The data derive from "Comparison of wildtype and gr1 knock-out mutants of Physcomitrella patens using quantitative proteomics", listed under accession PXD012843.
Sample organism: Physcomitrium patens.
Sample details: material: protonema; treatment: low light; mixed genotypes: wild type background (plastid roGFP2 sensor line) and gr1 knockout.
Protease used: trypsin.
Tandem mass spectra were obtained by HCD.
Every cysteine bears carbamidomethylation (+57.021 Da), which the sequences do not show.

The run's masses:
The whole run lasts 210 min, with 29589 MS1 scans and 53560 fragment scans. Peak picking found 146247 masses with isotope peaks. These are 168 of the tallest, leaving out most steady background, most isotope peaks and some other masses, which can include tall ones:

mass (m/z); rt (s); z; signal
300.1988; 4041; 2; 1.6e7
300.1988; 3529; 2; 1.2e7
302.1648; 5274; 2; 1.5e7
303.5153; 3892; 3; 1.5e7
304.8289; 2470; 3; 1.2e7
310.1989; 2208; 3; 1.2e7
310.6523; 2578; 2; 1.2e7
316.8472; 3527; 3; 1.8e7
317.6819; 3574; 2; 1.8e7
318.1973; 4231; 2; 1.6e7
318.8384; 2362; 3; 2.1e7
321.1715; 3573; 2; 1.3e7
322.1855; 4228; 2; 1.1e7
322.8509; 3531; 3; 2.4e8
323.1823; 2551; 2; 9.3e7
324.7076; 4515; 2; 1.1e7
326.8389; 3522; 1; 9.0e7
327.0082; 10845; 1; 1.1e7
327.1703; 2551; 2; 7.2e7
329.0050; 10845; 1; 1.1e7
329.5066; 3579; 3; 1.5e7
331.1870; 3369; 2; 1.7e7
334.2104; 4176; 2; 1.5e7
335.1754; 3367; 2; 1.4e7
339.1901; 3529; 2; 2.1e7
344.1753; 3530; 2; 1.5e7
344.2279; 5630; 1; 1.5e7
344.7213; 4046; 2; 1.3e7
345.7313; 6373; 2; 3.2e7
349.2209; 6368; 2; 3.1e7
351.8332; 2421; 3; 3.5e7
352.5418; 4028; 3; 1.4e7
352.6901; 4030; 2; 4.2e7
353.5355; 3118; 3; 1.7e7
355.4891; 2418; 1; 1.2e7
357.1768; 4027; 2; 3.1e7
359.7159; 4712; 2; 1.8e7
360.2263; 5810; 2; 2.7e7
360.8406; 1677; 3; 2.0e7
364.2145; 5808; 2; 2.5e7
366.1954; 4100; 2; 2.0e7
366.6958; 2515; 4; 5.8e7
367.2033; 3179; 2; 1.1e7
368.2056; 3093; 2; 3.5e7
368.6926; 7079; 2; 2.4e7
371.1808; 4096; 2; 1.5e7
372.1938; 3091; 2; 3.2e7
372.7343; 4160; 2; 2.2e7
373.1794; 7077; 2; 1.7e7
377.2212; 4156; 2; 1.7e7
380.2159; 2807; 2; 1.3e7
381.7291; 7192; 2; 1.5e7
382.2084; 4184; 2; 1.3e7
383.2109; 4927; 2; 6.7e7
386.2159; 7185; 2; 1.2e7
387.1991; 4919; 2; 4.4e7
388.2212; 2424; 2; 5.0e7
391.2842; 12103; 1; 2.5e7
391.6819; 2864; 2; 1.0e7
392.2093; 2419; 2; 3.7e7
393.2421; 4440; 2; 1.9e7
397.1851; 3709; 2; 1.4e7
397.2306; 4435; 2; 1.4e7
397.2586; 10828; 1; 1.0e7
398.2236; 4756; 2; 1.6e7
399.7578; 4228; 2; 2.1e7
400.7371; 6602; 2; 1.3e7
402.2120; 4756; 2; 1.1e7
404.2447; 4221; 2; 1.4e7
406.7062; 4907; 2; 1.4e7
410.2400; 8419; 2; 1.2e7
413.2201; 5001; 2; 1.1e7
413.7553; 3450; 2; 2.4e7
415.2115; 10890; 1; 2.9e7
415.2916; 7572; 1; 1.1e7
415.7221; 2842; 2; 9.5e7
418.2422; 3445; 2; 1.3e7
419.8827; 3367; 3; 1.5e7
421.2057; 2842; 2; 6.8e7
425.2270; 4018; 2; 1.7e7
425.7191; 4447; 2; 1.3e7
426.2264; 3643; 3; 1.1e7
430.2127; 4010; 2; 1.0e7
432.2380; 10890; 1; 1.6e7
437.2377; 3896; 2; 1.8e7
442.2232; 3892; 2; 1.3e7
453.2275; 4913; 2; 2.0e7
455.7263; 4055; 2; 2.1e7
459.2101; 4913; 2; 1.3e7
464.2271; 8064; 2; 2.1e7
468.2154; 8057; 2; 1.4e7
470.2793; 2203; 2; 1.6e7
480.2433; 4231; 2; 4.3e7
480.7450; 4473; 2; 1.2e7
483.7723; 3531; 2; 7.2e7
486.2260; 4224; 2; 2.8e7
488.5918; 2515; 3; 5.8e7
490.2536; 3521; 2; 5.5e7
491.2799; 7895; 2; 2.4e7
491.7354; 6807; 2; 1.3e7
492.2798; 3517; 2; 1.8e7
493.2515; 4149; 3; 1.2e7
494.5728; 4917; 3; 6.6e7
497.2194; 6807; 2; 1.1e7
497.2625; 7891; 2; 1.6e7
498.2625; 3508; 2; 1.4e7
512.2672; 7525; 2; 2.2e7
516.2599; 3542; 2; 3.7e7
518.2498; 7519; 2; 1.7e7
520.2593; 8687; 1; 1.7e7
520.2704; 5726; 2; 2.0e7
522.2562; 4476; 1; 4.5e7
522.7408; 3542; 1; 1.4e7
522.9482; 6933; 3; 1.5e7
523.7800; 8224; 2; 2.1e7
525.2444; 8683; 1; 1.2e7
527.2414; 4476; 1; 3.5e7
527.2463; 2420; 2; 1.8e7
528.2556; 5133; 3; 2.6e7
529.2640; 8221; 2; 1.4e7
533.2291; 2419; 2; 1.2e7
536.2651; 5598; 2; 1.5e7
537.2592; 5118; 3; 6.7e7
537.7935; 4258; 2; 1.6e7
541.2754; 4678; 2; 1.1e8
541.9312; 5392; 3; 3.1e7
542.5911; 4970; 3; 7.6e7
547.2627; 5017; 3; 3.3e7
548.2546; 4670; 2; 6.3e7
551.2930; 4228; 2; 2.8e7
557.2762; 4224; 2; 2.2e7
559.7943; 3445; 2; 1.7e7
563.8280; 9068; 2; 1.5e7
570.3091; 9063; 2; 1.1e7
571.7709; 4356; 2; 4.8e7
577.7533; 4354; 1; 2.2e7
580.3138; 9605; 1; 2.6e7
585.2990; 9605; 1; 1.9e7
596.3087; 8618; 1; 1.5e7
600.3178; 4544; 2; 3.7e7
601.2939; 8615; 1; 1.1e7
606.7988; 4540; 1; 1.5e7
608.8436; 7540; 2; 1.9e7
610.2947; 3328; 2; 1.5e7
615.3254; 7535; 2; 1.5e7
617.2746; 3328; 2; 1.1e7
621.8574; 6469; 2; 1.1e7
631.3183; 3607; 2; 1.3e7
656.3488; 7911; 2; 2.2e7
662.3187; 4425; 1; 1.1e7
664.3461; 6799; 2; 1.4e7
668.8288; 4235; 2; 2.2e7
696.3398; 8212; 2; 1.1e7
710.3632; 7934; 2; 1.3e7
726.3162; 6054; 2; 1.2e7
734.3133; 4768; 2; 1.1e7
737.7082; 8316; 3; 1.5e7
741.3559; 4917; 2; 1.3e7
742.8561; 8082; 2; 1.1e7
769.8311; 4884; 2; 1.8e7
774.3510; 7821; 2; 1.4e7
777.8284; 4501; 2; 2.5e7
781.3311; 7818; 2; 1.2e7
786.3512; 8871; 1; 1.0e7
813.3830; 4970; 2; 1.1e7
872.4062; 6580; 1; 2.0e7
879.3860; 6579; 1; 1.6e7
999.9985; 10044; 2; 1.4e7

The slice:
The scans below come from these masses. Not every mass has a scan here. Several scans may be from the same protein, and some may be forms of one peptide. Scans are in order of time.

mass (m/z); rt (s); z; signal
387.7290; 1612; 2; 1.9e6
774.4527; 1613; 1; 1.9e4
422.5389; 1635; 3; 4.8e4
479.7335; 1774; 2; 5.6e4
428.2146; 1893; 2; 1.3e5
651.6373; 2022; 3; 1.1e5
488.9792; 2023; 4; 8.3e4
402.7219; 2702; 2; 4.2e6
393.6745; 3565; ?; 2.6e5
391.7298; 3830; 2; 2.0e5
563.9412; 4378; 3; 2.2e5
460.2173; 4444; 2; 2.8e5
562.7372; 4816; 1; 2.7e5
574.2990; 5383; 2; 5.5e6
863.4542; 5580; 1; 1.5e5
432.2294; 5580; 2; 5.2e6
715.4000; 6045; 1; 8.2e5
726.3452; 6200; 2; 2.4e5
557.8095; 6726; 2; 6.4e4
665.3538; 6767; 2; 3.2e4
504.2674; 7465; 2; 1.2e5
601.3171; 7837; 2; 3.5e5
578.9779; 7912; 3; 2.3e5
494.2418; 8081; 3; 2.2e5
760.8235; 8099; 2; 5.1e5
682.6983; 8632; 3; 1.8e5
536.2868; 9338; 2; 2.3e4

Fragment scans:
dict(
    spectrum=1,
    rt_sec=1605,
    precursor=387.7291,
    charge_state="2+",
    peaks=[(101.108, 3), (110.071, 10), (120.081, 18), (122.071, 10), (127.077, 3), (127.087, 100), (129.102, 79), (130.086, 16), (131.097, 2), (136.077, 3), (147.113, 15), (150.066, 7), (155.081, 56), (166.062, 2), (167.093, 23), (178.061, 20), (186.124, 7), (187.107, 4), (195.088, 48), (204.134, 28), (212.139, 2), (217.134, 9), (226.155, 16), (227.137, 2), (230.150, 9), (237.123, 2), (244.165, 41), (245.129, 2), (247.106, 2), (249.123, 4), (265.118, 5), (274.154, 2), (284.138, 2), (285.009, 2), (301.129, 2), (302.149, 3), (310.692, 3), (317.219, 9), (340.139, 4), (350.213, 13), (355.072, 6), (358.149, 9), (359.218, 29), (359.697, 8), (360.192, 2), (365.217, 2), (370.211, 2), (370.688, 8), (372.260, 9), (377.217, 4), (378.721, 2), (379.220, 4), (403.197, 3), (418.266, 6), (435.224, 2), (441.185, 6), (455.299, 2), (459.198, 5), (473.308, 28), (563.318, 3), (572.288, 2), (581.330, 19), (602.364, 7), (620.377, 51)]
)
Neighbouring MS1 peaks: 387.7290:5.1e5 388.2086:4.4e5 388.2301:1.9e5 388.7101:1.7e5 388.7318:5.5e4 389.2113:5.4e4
Candidate sequences:
1) GPFTKPK: 99%
From: Chlorophyll a-b binding protein, chloroplastic (LOC112282490, A0A2K1KKR9)
Assignments: 147.113 (y1), 244.165 (y2), 372.260 (y3), 473.308 (y4), 620.377 (y5), 310.692 (y5++), 359.218 (y6++), 155.081 (b2), 302.149 (b3), 403.197 (b4), 129.102 (y1-H2O), 130.086 (y1-NH3), 226.155 (y2-H2O), 227.137 (y2-NH3), 455.299 (y4-H2O), 602.364 (y5-H2O), 350.213 (y6-H2O++), 284.138 (b3-H2O), 127.087 (a2), 274.154 (a3), 378.721 (prec-H2O++), 212.139 (int(TK-H2O)), 217.134 (int(PF-CO)), 230.150 (int(TK)), 245.129 (int(PF)), 249.123 (int(FT)), 377.217 (int(FTK)), 101.108 (immonium K), 120.081 (immonium F)

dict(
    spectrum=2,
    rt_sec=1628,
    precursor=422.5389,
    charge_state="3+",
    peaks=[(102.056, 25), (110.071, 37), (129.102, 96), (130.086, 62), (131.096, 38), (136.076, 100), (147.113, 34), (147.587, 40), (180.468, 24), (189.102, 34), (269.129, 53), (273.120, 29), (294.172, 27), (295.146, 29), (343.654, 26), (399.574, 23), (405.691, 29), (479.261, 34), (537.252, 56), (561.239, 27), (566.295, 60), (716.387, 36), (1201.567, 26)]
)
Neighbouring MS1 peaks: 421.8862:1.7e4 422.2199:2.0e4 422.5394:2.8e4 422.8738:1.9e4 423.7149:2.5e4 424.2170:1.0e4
Candidate sequences:
1) RHEGGYSGQFK: 99%
From: Pyrophosphate--fructose 6-phosphate 1-phosphotransferase subunit beta (PFP-BETA, A0A2K1L177)
Assignments: 147.113 (y1), 479.261 (y4), 566.295 (y5), 294.172 (b2), 147.587 (b2++), 537.252 (b5), 269.129 (b5++), 129.102 (y1-H2O), 130.086 (y1-NH3), 273.120 (int(SGQ)), 102.056 (immonium E), 110.071 (immonium H), 136.076 (immonium Y)

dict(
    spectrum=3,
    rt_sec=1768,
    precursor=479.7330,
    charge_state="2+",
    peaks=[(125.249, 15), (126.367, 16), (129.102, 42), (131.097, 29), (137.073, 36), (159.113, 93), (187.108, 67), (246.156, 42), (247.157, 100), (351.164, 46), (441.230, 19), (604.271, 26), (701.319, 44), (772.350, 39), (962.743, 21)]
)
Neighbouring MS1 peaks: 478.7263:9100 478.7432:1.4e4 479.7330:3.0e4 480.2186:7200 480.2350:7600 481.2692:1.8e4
Candidate sequences:
1) SVAPDQDAR: 99%
From: Chlorophyll a-b binding protein, chloroplastic (LOC112282490, A0A2K1KKR9)
Assignments: 246.156 (y2), 604.271 (y5), 701.319 (y6), 351.164 (y6++), 772.350 (y7), 187.108 (b2), 159.113 (a2)

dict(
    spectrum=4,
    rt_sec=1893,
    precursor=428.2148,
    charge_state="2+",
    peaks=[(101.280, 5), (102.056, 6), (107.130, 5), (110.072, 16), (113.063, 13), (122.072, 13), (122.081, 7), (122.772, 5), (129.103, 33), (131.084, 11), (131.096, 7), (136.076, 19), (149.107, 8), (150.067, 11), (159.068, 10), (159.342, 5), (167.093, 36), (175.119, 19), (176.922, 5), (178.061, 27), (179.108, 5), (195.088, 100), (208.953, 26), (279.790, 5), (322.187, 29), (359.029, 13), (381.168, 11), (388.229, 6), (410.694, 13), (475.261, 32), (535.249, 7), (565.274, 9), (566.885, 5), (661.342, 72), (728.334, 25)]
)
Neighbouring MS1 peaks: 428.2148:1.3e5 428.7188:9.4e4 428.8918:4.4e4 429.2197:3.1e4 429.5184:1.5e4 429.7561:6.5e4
Candidate sequences:
1) GHWSGVGR: 98%
From: Ammonium transporter (LOC112274235, A9U3R5)
Assignments: 175.119 (y1), 388.229 (y4), 475.261 (y5), 661.342 (y6), 195.088 (b2), 381.168 (b3), 167.093 (a2), 110.072 (immonium H)

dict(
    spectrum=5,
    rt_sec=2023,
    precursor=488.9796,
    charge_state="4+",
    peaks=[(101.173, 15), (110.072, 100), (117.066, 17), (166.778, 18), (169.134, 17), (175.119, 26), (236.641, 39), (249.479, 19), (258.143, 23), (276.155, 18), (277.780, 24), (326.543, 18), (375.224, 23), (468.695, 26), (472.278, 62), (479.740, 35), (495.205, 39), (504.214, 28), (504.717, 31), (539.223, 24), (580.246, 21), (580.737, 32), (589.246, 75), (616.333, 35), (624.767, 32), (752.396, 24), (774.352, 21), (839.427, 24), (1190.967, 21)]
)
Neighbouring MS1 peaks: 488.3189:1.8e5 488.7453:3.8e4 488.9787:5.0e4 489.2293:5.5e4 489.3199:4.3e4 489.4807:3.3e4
Candidate sequences:
1) DTEGHGTHTASTAAGSPVEK: 90%
From: Subtilisin-like protease (LOC112295146, A0A2K1J0K0)
Assignments: 276.155 (y2), 375.224 (y3), 472.278 (y4), 236.641 (y4++), 616.333 (y6), 468.695 (b9++), 504.214 (b10++), 258.143 (y2-H2O), 495.205 (b10-H2O++), 589.246 (b12-H2O++), 624.767 (b13-H2O++), 110.072 (immonium H), 504.717 (b10++ isotope)

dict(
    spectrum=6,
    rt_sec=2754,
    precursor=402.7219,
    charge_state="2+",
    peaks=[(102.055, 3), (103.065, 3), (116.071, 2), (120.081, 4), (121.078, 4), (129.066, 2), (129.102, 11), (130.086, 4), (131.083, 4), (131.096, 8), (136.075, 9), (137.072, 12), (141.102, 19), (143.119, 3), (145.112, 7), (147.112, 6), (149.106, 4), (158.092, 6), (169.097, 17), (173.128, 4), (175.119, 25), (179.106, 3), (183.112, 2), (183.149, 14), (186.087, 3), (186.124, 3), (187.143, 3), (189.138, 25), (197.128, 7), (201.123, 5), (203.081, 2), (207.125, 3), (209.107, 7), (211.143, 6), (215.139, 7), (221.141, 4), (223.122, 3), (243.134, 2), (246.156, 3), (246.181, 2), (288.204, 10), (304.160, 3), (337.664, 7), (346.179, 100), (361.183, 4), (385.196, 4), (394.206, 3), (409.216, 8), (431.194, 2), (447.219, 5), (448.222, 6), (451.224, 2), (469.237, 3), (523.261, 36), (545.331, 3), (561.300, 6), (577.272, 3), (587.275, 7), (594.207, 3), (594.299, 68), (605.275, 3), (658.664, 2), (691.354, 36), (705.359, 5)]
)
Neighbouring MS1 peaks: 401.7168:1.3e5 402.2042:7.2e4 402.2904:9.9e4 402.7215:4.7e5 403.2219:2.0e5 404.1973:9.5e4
Candidate sequences:
1) LPANYAR: 99%
From: Chlorophyll a-b binding protein, chloroplastic (LOC112282490, A0A2K1KKR9)
Assignments: 175.119 (y1), 246.156 (y2), 409.216 (y3), 523.261 (y4), 594.299 (y5), 691.354 (y6), 346.179 (y6++), 211.143 (b2), 158.092 (y1-NH3), 577.272 (y5-NH3), 337.664 (y6-NH3++), 183.149 (a2), 394.206 (prec-NH3++), 141.102 (int(PA-CO)), 169.097 (int(PA)), 186.087 (int(AN)), 136.075 (immonium Y)

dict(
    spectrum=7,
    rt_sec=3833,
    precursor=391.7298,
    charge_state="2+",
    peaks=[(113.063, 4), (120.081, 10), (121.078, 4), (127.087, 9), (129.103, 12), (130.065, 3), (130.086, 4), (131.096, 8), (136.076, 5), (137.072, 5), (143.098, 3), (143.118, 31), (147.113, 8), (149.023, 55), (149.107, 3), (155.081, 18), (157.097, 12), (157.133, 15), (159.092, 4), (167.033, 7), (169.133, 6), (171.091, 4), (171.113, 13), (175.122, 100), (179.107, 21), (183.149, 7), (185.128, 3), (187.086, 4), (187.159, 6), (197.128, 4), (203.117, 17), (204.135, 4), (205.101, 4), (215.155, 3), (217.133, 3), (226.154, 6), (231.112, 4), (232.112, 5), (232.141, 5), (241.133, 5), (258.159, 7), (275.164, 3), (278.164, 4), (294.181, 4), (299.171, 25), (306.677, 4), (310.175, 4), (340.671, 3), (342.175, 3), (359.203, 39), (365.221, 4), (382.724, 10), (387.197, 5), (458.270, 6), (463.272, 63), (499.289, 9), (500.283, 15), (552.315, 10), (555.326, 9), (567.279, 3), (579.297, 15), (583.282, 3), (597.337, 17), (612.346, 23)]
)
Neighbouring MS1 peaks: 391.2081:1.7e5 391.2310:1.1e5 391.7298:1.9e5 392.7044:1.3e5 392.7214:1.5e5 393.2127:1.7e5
Candidate sequences:
1) GLGPVPSR: 98%
From: Subtilisin-like protease (LOC112295146, A0A2K1J0K0)
Assignments: 175.122 (y1), 359.203 (y3), 458.270 (y4), 555.326 (y5), 278.164 (y5++), 612.346 (y6), 306.677 (y6++), 171.113 (b2), 342.175 (y3-NH3), 143.118 (a2), 382.724 (prec-H2O++), 294.181 (int(PVP))

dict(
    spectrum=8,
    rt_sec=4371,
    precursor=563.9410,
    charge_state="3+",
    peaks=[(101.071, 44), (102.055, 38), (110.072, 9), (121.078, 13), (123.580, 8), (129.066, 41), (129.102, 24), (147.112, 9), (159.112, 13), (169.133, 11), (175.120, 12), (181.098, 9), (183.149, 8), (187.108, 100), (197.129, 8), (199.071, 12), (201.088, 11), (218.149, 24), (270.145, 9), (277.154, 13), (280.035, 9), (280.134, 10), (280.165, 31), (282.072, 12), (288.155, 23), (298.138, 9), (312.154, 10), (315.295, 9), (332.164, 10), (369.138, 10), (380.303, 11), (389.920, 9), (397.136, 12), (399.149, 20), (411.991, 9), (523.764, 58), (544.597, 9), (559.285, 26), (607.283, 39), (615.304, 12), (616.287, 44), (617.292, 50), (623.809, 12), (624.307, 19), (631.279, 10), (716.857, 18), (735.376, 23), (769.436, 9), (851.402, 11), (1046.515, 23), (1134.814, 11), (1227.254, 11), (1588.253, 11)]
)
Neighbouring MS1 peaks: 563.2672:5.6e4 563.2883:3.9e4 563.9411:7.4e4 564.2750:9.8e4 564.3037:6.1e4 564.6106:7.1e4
Candidate sequences:
1) GAESVEAPVDKPYGDR: 99%
From: VOC domain-containing protein (LOC112289468, A9TLX8)
Assignments: 175.120 (y1), 607.283 (y5), 735.376 (y6), 1046.515 (y9), 523.764 (y9++), 559.285 (y10++), 623.809 (y11++), 716.857 (y13++), 129.066 (b2), 615.304 (y11-NH3++), 101.071 (a2), 298.138 (int(EAP)), 312.154 (int(PVD)), 102.055 (immonium E)

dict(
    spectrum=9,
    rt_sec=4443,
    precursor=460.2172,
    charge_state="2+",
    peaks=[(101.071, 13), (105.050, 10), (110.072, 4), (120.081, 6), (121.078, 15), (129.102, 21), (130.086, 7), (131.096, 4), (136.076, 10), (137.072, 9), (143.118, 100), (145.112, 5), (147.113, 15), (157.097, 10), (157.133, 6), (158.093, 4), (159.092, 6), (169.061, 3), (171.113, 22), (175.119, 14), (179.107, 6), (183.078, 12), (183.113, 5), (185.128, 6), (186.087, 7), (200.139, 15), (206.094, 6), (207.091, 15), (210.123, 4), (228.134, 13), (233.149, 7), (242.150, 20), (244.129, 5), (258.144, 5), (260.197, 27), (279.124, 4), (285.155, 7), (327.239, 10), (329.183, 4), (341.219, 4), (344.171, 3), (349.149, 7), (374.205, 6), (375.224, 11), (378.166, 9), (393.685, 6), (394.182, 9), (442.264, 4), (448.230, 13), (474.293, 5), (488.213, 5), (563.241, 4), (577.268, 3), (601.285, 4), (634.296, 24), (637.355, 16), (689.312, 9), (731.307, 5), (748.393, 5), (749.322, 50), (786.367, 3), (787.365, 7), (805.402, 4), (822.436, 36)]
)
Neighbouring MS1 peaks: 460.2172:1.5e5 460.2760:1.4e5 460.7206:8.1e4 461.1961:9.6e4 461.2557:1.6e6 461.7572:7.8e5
Candidate sequences:
1) GIDGESWR: 99%
From: Uncharacterized protein (LOC112292928, A0A2K1JC80)
Assignments: 175.119 (y1), 448.230 (y3), 577.268 (y4), 634.296 (y5), 749.322 (y6), 171.113 (b2), 158.093 (y1-NH3), 344.171 (y2-NH3), 731.307 (y6-H2O), 143.118 (a2), 258.144 (a3), 159.092 (immonium W)

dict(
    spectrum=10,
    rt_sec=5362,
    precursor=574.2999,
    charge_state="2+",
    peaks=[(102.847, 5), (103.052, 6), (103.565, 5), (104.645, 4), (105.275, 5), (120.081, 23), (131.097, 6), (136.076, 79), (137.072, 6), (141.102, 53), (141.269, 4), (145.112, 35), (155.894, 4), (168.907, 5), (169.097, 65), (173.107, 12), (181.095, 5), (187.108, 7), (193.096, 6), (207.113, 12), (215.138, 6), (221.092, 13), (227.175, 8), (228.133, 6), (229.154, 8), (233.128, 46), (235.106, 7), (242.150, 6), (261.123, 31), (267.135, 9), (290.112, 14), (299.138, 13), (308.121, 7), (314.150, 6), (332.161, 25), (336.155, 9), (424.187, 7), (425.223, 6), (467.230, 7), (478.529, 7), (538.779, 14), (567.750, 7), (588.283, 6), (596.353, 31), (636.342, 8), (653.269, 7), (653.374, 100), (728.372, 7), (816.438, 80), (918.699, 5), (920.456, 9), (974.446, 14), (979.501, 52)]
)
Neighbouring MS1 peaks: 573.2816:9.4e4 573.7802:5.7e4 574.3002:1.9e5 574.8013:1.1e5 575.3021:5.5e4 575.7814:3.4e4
Candidate sequences:
1) APYYGPNRPL: 99%
From: Chlorophyll a-b binding protein, chloroplastic (LOC112282490, A0A2K1KKR9)
Assignments: 229.154 (y2), 596.353 (y5), 653.374 (y6), 816.438 (y7), 979.501 (y8), 538.779 (y9++), 169.097 (b2), 332.161 (b3), 636.342 (y6-NH3), 314.150 (b3-H2O), 141.102 (a2), 193.096 (int(YG-CO)), 221.092 (int(YG)), 233.128 (int(PY-CO)), 261.123 (int(PY)), 424.187 (int(PYY)), 425.223 (int(GPNR)), 136.076 (immonium Y)

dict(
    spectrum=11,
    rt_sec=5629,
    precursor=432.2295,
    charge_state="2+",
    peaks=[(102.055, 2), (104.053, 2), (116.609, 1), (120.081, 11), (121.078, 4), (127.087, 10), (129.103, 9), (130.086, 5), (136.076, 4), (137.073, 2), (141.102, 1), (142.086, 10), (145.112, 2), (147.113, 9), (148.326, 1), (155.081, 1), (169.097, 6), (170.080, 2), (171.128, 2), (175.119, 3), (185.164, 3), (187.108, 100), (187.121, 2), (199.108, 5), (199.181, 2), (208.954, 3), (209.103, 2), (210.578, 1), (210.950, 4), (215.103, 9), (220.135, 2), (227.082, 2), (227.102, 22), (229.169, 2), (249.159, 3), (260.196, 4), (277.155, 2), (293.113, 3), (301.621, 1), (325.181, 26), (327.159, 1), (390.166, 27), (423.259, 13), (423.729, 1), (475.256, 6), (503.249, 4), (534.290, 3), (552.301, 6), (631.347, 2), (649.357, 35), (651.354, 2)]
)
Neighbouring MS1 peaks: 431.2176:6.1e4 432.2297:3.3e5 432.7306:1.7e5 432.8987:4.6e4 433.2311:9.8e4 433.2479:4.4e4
Candidate sequences:
1) DVPEYLK: 99%
From: Chlorophyll a-b binding protein, chloroplastic (LOC112282490, A0A2K1KKR9)
Assignments: 147.113 (y1), 260.196 (y2), 423.259 (y3), 552.301 (y4), 649.357 (y5), 325.181 (y5++), 215.103 (b2), 129.103 (y1-H2O), 130.086 (y1-NH3), 534.290 (y4-H2O), 631.347 (y5-H2O), 187.108 (a2), 199.108 (int(PE-CO)), 227.102 (int(PE)), 249.159 (int(YL-CO)), 277.155 (int(YL)), 293.113 (int(EY)), 390.166 (int(PEY)), 503.249 (int(PEYL)), 102.055 (immonium E), 136.076 (immonium Y)

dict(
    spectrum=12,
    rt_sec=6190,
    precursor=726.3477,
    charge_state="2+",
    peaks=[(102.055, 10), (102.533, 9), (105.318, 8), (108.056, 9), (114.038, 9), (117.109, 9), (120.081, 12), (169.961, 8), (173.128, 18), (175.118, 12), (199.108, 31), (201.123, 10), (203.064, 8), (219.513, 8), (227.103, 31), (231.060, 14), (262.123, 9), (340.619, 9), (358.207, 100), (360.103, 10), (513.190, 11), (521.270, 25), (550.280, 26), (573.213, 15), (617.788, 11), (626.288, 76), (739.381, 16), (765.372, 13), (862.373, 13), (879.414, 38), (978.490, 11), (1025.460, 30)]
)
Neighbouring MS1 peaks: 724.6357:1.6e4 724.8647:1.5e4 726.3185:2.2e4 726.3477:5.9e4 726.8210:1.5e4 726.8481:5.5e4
Candidate sequences:
1) LSPEGNDAFYPGGK: 90%
From: a variant or close relative of Chlorophyll a-b binding protein, chloroplastic (LOC112282490, A0A2K1KKR9)
Assignments: 358.207 (y4), 521.270 (y5), 739.381 (y7), 1025.460 (y10), 626.288 (y12++), 201.123 (b2), 173.128 (a2), 199.108 (int(PE-CO)), 227.103 (int(PE)), 513.190 (int(PEGND)), 102.055 (immonium E), 120.081 (immonium F)
Likely interfering peptide: DDENVNSQPFMR [z=2] - 175.118 (y1), 231.060 (b2), 360.103 (b3), 550.280 (y4), 573.213 (b5), 765.372 (y6), 879.414 (y7)

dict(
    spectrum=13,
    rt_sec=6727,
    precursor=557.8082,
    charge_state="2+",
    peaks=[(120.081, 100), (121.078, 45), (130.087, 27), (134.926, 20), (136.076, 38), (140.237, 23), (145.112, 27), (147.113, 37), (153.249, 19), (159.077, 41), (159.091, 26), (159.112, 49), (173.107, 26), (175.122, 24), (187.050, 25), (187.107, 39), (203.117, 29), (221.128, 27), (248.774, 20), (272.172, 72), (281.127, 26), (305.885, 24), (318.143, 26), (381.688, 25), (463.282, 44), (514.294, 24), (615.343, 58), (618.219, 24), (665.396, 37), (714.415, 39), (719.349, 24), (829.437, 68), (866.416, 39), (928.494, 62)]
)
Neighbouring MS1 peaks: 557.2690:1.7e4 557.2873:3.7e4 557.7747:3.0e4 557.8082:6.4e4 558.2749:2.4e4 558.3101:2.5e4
Candidate sequences:
1) VSVDVTLEPR: 99%
From: PDZ domain-containing protein (LOC112281941, A0A2K1KLT7)
Assignments: 175.122 (y1), 272.172 (y2), 514.294 (y4), 615.343 (y5), 829.437 (y7), 928.494 (y8), 187.107 (b2), 714.415 (b7), 159.112 (a2)

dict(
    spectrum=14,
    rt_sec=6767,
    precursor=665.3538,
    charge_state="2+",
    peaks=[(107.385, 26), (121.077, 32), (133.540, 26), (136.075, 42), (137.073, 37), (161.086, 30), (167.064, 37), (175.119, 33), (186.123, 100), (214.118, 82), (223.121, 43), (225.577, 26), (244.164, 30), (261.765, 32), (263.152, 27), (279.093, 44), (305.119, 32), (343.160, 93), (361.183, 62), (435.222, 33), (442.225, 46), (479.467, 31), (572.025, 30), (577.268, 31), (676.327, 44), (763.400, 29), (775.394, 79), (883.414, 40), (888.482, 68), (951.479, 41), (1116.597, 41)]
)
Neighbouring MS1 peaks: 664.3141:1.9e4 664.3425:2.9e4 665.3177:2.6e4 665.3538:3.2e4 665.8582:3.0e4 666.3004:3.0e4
Candidate sequences:
1) NVEVIVVTDGER: 99%
From: Malic enzyme (LOC112280301, A0A7I4DRA4)
Assignments: 175.119 (y1), 361.183 (y3), 577.268 (y5), 676.327 (y6), 775.394 (y7), 888.482 (y8), 1116.597 (y10), 214.118 (b2), 343.160 (b3), 442.225 (b4), 186.123 (a2)

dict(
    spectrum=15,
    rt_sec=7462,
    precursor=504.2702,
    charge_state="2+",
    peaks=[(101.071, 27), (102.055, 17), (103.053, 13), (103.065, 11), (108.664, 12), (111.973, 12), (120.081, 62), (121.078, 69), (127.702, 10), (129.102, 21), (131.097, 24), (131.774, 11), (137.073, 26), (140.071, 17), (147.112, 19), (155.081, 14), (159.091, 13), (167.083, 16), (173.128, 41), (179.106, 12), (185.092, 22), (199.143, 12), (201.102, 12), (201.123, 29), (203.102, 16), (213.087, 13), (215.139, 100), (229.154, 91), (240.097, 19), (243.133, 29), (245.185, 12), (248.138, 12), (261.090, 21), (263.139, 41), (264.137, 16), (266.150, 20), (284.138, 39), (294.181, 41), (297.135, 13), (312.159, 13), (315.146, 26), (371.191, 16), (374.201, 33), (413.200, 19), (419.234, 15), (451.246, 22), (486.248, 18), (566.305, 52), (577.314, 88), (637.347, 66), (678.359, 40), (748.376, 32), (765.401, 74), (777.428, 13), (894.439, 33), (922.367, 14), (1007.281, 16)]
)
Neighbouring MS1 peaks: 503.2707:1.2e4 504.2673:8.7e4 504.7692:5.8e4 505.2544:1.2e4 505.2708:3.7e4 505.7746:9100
Candidate sequences:
1) LEQAFRPF: 99%
From: RRM domain-containing protein (LOC112284810, A0A2K1KA61)
Assignments: 263.139 (y2), 419.234 (y3), 566.305 (y4), 637.347 (y5), 765.401 (y6), 894.439 (y7), 243.133 (b2), 371.191 (b3), 748.376 (y6-NH3), 215.139 (a2), 101.071 (immonium Q), 102.055 (immonium E), 120.081 (immonium F)

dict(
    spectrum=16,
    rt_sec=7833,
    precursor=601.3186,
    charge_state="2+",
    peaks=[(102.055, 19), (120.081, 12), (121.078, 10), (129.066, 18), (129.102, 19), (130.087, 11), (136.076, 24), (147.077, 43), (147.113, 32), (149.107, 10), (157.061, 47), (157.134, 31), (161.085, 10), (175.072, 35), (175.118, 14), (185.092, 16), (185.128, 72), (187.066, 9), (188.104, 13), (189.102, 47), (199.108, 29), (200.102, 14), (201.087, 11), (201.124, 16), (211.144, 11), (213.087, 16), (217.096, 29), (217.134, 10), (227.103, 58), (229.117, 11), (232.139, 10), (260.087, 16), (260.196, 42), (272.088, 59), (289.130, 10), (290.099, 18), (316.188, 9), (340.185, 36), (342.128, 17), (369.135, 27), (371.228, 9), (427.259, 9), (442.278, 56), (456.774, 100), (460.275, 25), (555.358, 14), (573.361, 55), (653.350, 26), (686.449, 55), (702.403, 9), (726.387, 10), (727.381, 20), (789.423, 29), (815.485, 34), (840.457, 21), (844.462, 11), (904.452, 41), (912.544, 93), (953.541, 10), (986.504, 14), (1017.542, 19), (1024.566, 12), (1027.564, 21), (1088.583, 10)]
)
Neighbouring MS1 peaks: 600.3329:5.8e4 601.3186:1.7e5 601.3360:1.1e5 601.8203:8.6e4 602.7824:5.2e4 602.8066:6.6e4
Candidate sequences:
1) SSDPEILAELK: 99%
From: Chlorophyll a-b binding protein, chloroplastic (LOC112282490, A0A2K1KKR9)
Assignments: 147.113 (y1), 260.196 (y2), 460.275 (y4), 573.361 (y5), 686.449 (y6), 815.485 (y7), 912.544 (y8), 456.774 (y8++), 1027.564 (y9), 175.072 (b2), 290.099 (b3), 129.102 (y1-H2O), 130.087 (y1-NH3), 371.228 (y3-H2O), 555.358 (y5-H2O), 157.061 (b2-H2O), 272.088 (b3-H2O), 369.135 (b4-H2O), 147.077 (a2), 157.134 (int(LA-CO)), 185.092 (int(DP-CO)), 185.128 (int(LA)), 199.108 (int(PE-CO)), 201.087 (int(AE)), 213.087 (int(DP)), 227.103 (int(PE)), 340.185 (int(PEI)), 342.128 (int(DPE)), 427.259 (int(EILA)), 653.350 (int(PEILAE)), 102.055 (immonium E)

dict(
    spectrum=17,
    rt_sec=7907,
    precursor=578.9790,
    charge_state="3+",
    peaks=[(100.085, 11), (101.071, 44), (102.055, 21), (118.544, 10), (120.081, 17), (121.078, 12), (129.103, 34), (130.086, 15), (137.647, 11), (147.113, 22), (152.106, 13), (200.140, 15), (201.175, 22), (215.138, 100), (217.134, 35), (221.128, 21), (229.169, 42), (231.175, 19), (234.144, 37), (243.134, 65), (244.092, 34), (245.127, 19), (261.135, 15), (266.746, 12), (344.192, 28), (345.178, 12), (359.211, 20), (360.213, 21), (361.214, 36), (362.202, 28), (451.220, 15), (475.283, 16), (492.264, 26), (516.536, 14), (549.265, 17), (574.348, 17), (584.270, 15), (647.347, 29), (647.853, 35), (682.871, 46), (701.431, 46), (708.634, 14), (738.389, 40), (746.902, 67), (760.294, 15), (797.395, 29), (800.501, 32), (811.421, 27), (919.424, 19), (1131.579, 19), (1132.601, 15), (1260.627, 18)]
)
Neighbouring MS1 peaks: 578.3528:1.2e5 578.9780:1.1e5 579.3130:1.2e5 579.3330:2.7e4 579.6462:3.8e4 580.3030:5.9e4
Candidate sequences:
1) LEQAFRPFGDVIQSK: 99%
From: RRM domain-containing protein (LOC112284810, A0A2K1KA61)
Assignments: 147.113 (y1), 234.144 (y2), 362.202 (y3), 475.283 (y4), 574.348 (y5), 647.347 (y11++), 682.871 (y12++), 746.902 (y13++), 811.421 (y14++), 243.134 (b2), 1260.627 (b11), 129.103 (y1-H2O), 130.086 (y1-NH3), 344.192 (y3-H2O), 345.178 (y3-NH3), 738.389 (y13-NH3++), 215.138 (a2), 217.134 (int(PF-CO)), 245.127 (int(PF)), 101.071 (immonium Q), 102.055 (immonium E), 120.081 (immonium F), 647.853 (y11++ isotope)

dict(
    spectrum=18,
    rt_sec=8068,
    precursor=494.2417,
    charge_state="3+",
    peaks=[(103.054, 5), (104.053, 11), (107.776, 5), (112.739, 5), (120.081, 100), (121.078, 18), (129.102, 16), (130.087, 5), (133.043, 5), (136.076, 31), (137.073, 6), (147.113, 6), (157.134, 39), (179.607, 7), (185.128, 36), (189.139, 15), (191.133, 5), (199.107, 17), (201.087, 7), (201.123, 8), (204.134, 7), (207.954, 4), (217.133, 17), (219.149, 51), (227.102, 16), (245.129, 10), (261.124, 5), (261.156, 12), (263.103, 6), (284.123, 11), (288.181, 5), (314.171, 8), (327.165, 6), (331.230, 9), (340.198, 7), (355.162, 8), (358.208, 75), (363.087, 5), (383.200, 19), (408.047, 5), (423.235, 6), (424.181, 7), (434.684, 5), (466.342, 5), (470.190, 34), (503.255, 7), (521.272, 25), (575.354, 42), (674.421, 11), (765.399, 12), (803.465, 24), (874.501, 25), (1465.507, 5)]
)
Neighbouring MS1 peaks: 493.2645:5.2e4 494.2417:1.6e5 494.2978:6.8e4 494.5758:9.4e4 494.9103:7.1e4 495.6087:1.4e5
Candidate sequences:
1) FVPEGADPFYPGGK: 90%
From: Chlorophyll a-b binding protein, chloroplastic (LOC112282490, A0A2K1KKR9)
Assignments: 147.113 (y1), 204.134 (y2), 261.156 (y3), 358.208 (y4), 179.607 (y4++), 521.272 (y5), 765.399 (y7), 383.200 (y7++), 129.102 (y1-H2O), 130.087 (y1-NH3), 340.198 (y4-H2O), 219.149 (a2), 199.107 (int(PE-CO)), 217.133 (int(PF-CO)), 227.102 (int(PE)), 245.129 (int(PF)), 261.124 (int(YP)), 284.123 (int(PEG)), 355.162 (int(PEGA)), 470.190 (int(PEGAD)), 120.081 (immonium F), 136.076 (immonium Y)

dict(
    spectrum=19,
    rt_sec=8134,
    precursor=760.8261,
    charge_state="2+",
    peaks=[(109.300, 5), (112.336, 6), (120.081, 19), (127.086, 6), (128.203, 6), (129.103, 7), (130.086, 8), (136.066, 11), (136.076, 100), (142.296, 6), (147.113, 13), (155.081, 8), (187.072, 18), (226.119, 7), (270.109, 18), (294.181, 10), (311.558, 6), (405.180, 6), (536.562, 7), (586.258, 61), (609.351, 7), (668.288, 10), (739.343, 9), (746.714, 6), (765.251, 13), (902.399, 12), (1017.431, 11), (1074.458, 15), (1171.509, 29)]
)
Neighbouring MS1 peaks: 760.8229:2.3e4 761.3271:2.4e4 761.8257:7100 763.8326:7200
Candidate sequences:
1) GEYPGDYGCDIFK: 99%
From: Chlorophyll a-b binding protein, chloroplastic (LOC112282490, A0A2K1KKR9)
Assignments: 147.113 (y1), 294.181 (y2), 739.343 (y6), 902.399 (y7), 1017.431 (y8), 1074.458 (y9), 1171.509 (y10), 586.258 (y10++), 187.072 (b2), 129.103 (y1-H2O), 130.086 (y1-NH3), 127.086 (int(PG-CO)), 155.081 (int(PG)), 270.109 (int(PGD)), 120.081 (immonium F), 136.076 (immonium Y)

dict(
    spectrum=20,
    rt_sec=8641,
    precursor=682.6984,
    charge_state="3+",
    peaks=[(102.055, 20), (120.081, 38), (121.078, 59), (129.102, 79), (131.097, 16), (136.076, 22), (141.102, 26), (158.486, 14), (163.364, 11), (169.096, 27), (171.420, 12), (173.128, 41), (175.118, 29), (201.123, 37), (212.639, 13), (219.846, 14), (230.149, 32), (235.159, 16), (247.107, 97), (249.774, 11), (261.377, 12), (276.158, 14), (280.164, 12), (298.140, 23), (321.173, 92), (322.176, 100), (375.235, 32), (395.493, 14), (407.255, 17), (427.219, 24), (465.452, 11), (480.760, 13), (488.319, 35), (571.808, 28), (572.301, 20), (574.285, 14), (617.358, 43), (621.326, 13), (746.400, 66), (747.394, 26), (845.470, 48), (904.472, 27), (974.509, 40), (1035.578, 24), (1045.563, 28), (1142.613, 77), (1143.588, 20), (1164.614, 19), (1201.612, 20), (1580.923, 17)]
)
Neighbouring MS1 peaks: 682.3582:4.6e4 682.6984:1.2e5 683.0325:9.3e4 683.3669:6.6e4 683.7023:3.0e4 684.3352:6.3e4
Candidate sequences:
1) TKPTVEFTPAEVEELTVR: 99%
From: malate dehydrogenase (PHYPA_018230, A0A2K1JH02)
Assignments: 175.118 (y1), 375.235 (y3), 488.319 (y4), 617.358 (y5), 746.400 (y6), 845.470 (y7), 974.509 (y8), 1045.563 (y9), 1142.613 (y10), 571.808 (y10++), 230.149 (b2), 904.472 (b8), 1201.612 (b11), 298.140 (int(PAE)), 427.219 (int(PTVE)), 574.285 (int(PTVEF)), 102.055 (immonium E), 120.081 (immonium F)

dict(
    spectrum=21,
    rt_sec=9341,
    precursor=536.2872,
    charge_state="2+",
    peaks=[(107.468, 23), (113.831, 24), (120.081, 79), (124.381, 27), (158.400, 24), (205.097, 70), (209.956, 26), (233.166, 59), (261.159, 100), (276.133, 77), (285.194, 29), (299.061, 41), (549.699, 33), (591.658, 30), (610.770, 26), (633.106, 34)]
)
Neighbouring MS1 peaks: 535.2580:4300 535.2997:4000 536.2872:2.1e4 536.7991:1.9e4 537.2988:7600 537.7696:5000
Candidate sequences: none found

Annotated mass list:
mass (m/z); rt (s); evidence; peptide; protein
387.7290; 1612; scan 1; GPFTKPK; Chlorophyll a-b binding protein, chloroplastic (A0A2K1KKR9)
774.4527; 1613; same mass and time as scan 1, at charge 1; GPFTKPK; Chlorophyll a-b binding protein, chloroplastic (A0A2K1KKR9)
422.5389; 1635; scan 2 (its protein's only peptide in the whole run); RHEGGYSGQFK; PFP-BETA (rests on one peptide)
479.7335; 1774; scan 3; SVAPDQDAR; Chlorophyll a-b binding protein, chloroplastic (A0A2K1KKR9)
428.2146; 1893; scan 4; GHWSGVGR; Ammonium transporter (A9U3R5)
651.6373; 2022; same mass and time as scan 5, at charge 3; DTEGHGTHTASTAAGSPVEK; Subtilisin-like protease (A0A2K1J0K0)
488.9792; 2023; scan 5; DTEGHGTHTASTAAGSPVEK; Subtilisin-like protease (A0A2K1J0K0)
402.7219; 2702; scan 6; LPANYAR; Chlorophyll a-b binding protein, chloroplastic (A0A2K1KKR9)
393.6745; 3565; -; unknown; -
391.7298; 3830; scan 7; GLGPVPSR; Subtilisin-like protease (A0A2K1J0K0)
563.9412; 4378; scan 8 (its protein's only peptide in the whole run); GAESVEAPVDKPYGDR; VOC domain-containing protein (A9TLX8) (rests on one peptide)
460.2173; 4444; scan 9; GIDGESWR; Uncharacterized protein (A0A2K1JC80)
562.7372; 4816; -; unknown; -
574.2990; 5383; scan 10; APYYGPNRPL; Chlorophyll a-b binding protein, chloroplastic (A0A2K1KKR9)
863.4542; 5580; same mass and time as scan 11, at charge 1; DVPEYLK; Chlorophyll a-b binding protein, chloroplastic (A0A2K1KKR9)
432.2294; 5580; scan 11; DVPEYLK; Chlorophyll a-b binding protein, chloroplastic (A0A2K1KKR9)
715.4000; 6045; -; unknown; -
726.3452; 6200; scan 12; LSPEGNDAFYPGGK; a variant or close relative of Chlorophyll a-b binding protein, chloroplastic (A0A2K1KKR9)
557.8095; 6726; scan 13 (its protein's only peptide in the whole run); VSVDVTLEPR; PDZ domain-containing protein (A0A2K1KLT7) (rests on one peptide)
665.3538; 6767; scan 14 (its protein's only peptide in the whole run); NVEVIVVTDGER; Malic enzyme (A0A7I4DRA4) (rests on one peptide)
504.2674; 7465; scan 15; LEQAFRPF; RRM domain-containing protein (A0A2K1KA61)
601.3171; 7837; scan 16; SSDPEILAELK; Chlorophyll a-b binding protein, chloroplastic (A0A2K1KKR9)
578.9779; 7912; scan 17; LEQAFRPFGDVIQSK; RRM domain-containing protein (A0A2K1KA61)
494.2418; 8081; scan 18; FVPEGADPFYPGGK; Chlorophyll a-b binding protein, chloroplastic (A0A2K1KKR9)
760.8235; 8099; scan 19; GEYPGDYGCDIFK; Chlorophyll a-b binding protein, chloroplastic (A0A2K1KKR9)
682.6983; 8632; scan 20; TKPTVEFTPAEVEELTVR; malate dehydrogenase (A0A2K1JH02)
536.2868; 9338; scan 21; unknown; -

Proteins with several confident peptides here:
- Scans 1, 3, 6, 10, 11, 12, 16, 18 and 19: 9 peptides of Chlorophyll a-b binding protein, chloroplastic (LOC112282490, A0A2K1KKR9) or of its close relatives.
- Scans 5 and 7: 2 peptides of Subtilisin-like protease (LOC112295146, A0A2K1J0K0). These scans cover residues 163-170 and 218-237 of its 778 residues.
- Scans 15 and 17: 2 peptides of RRM domain-containing protein (LOC112284810, A0A2K1KA61). These scans cover residues 21-35 of its 170 residues.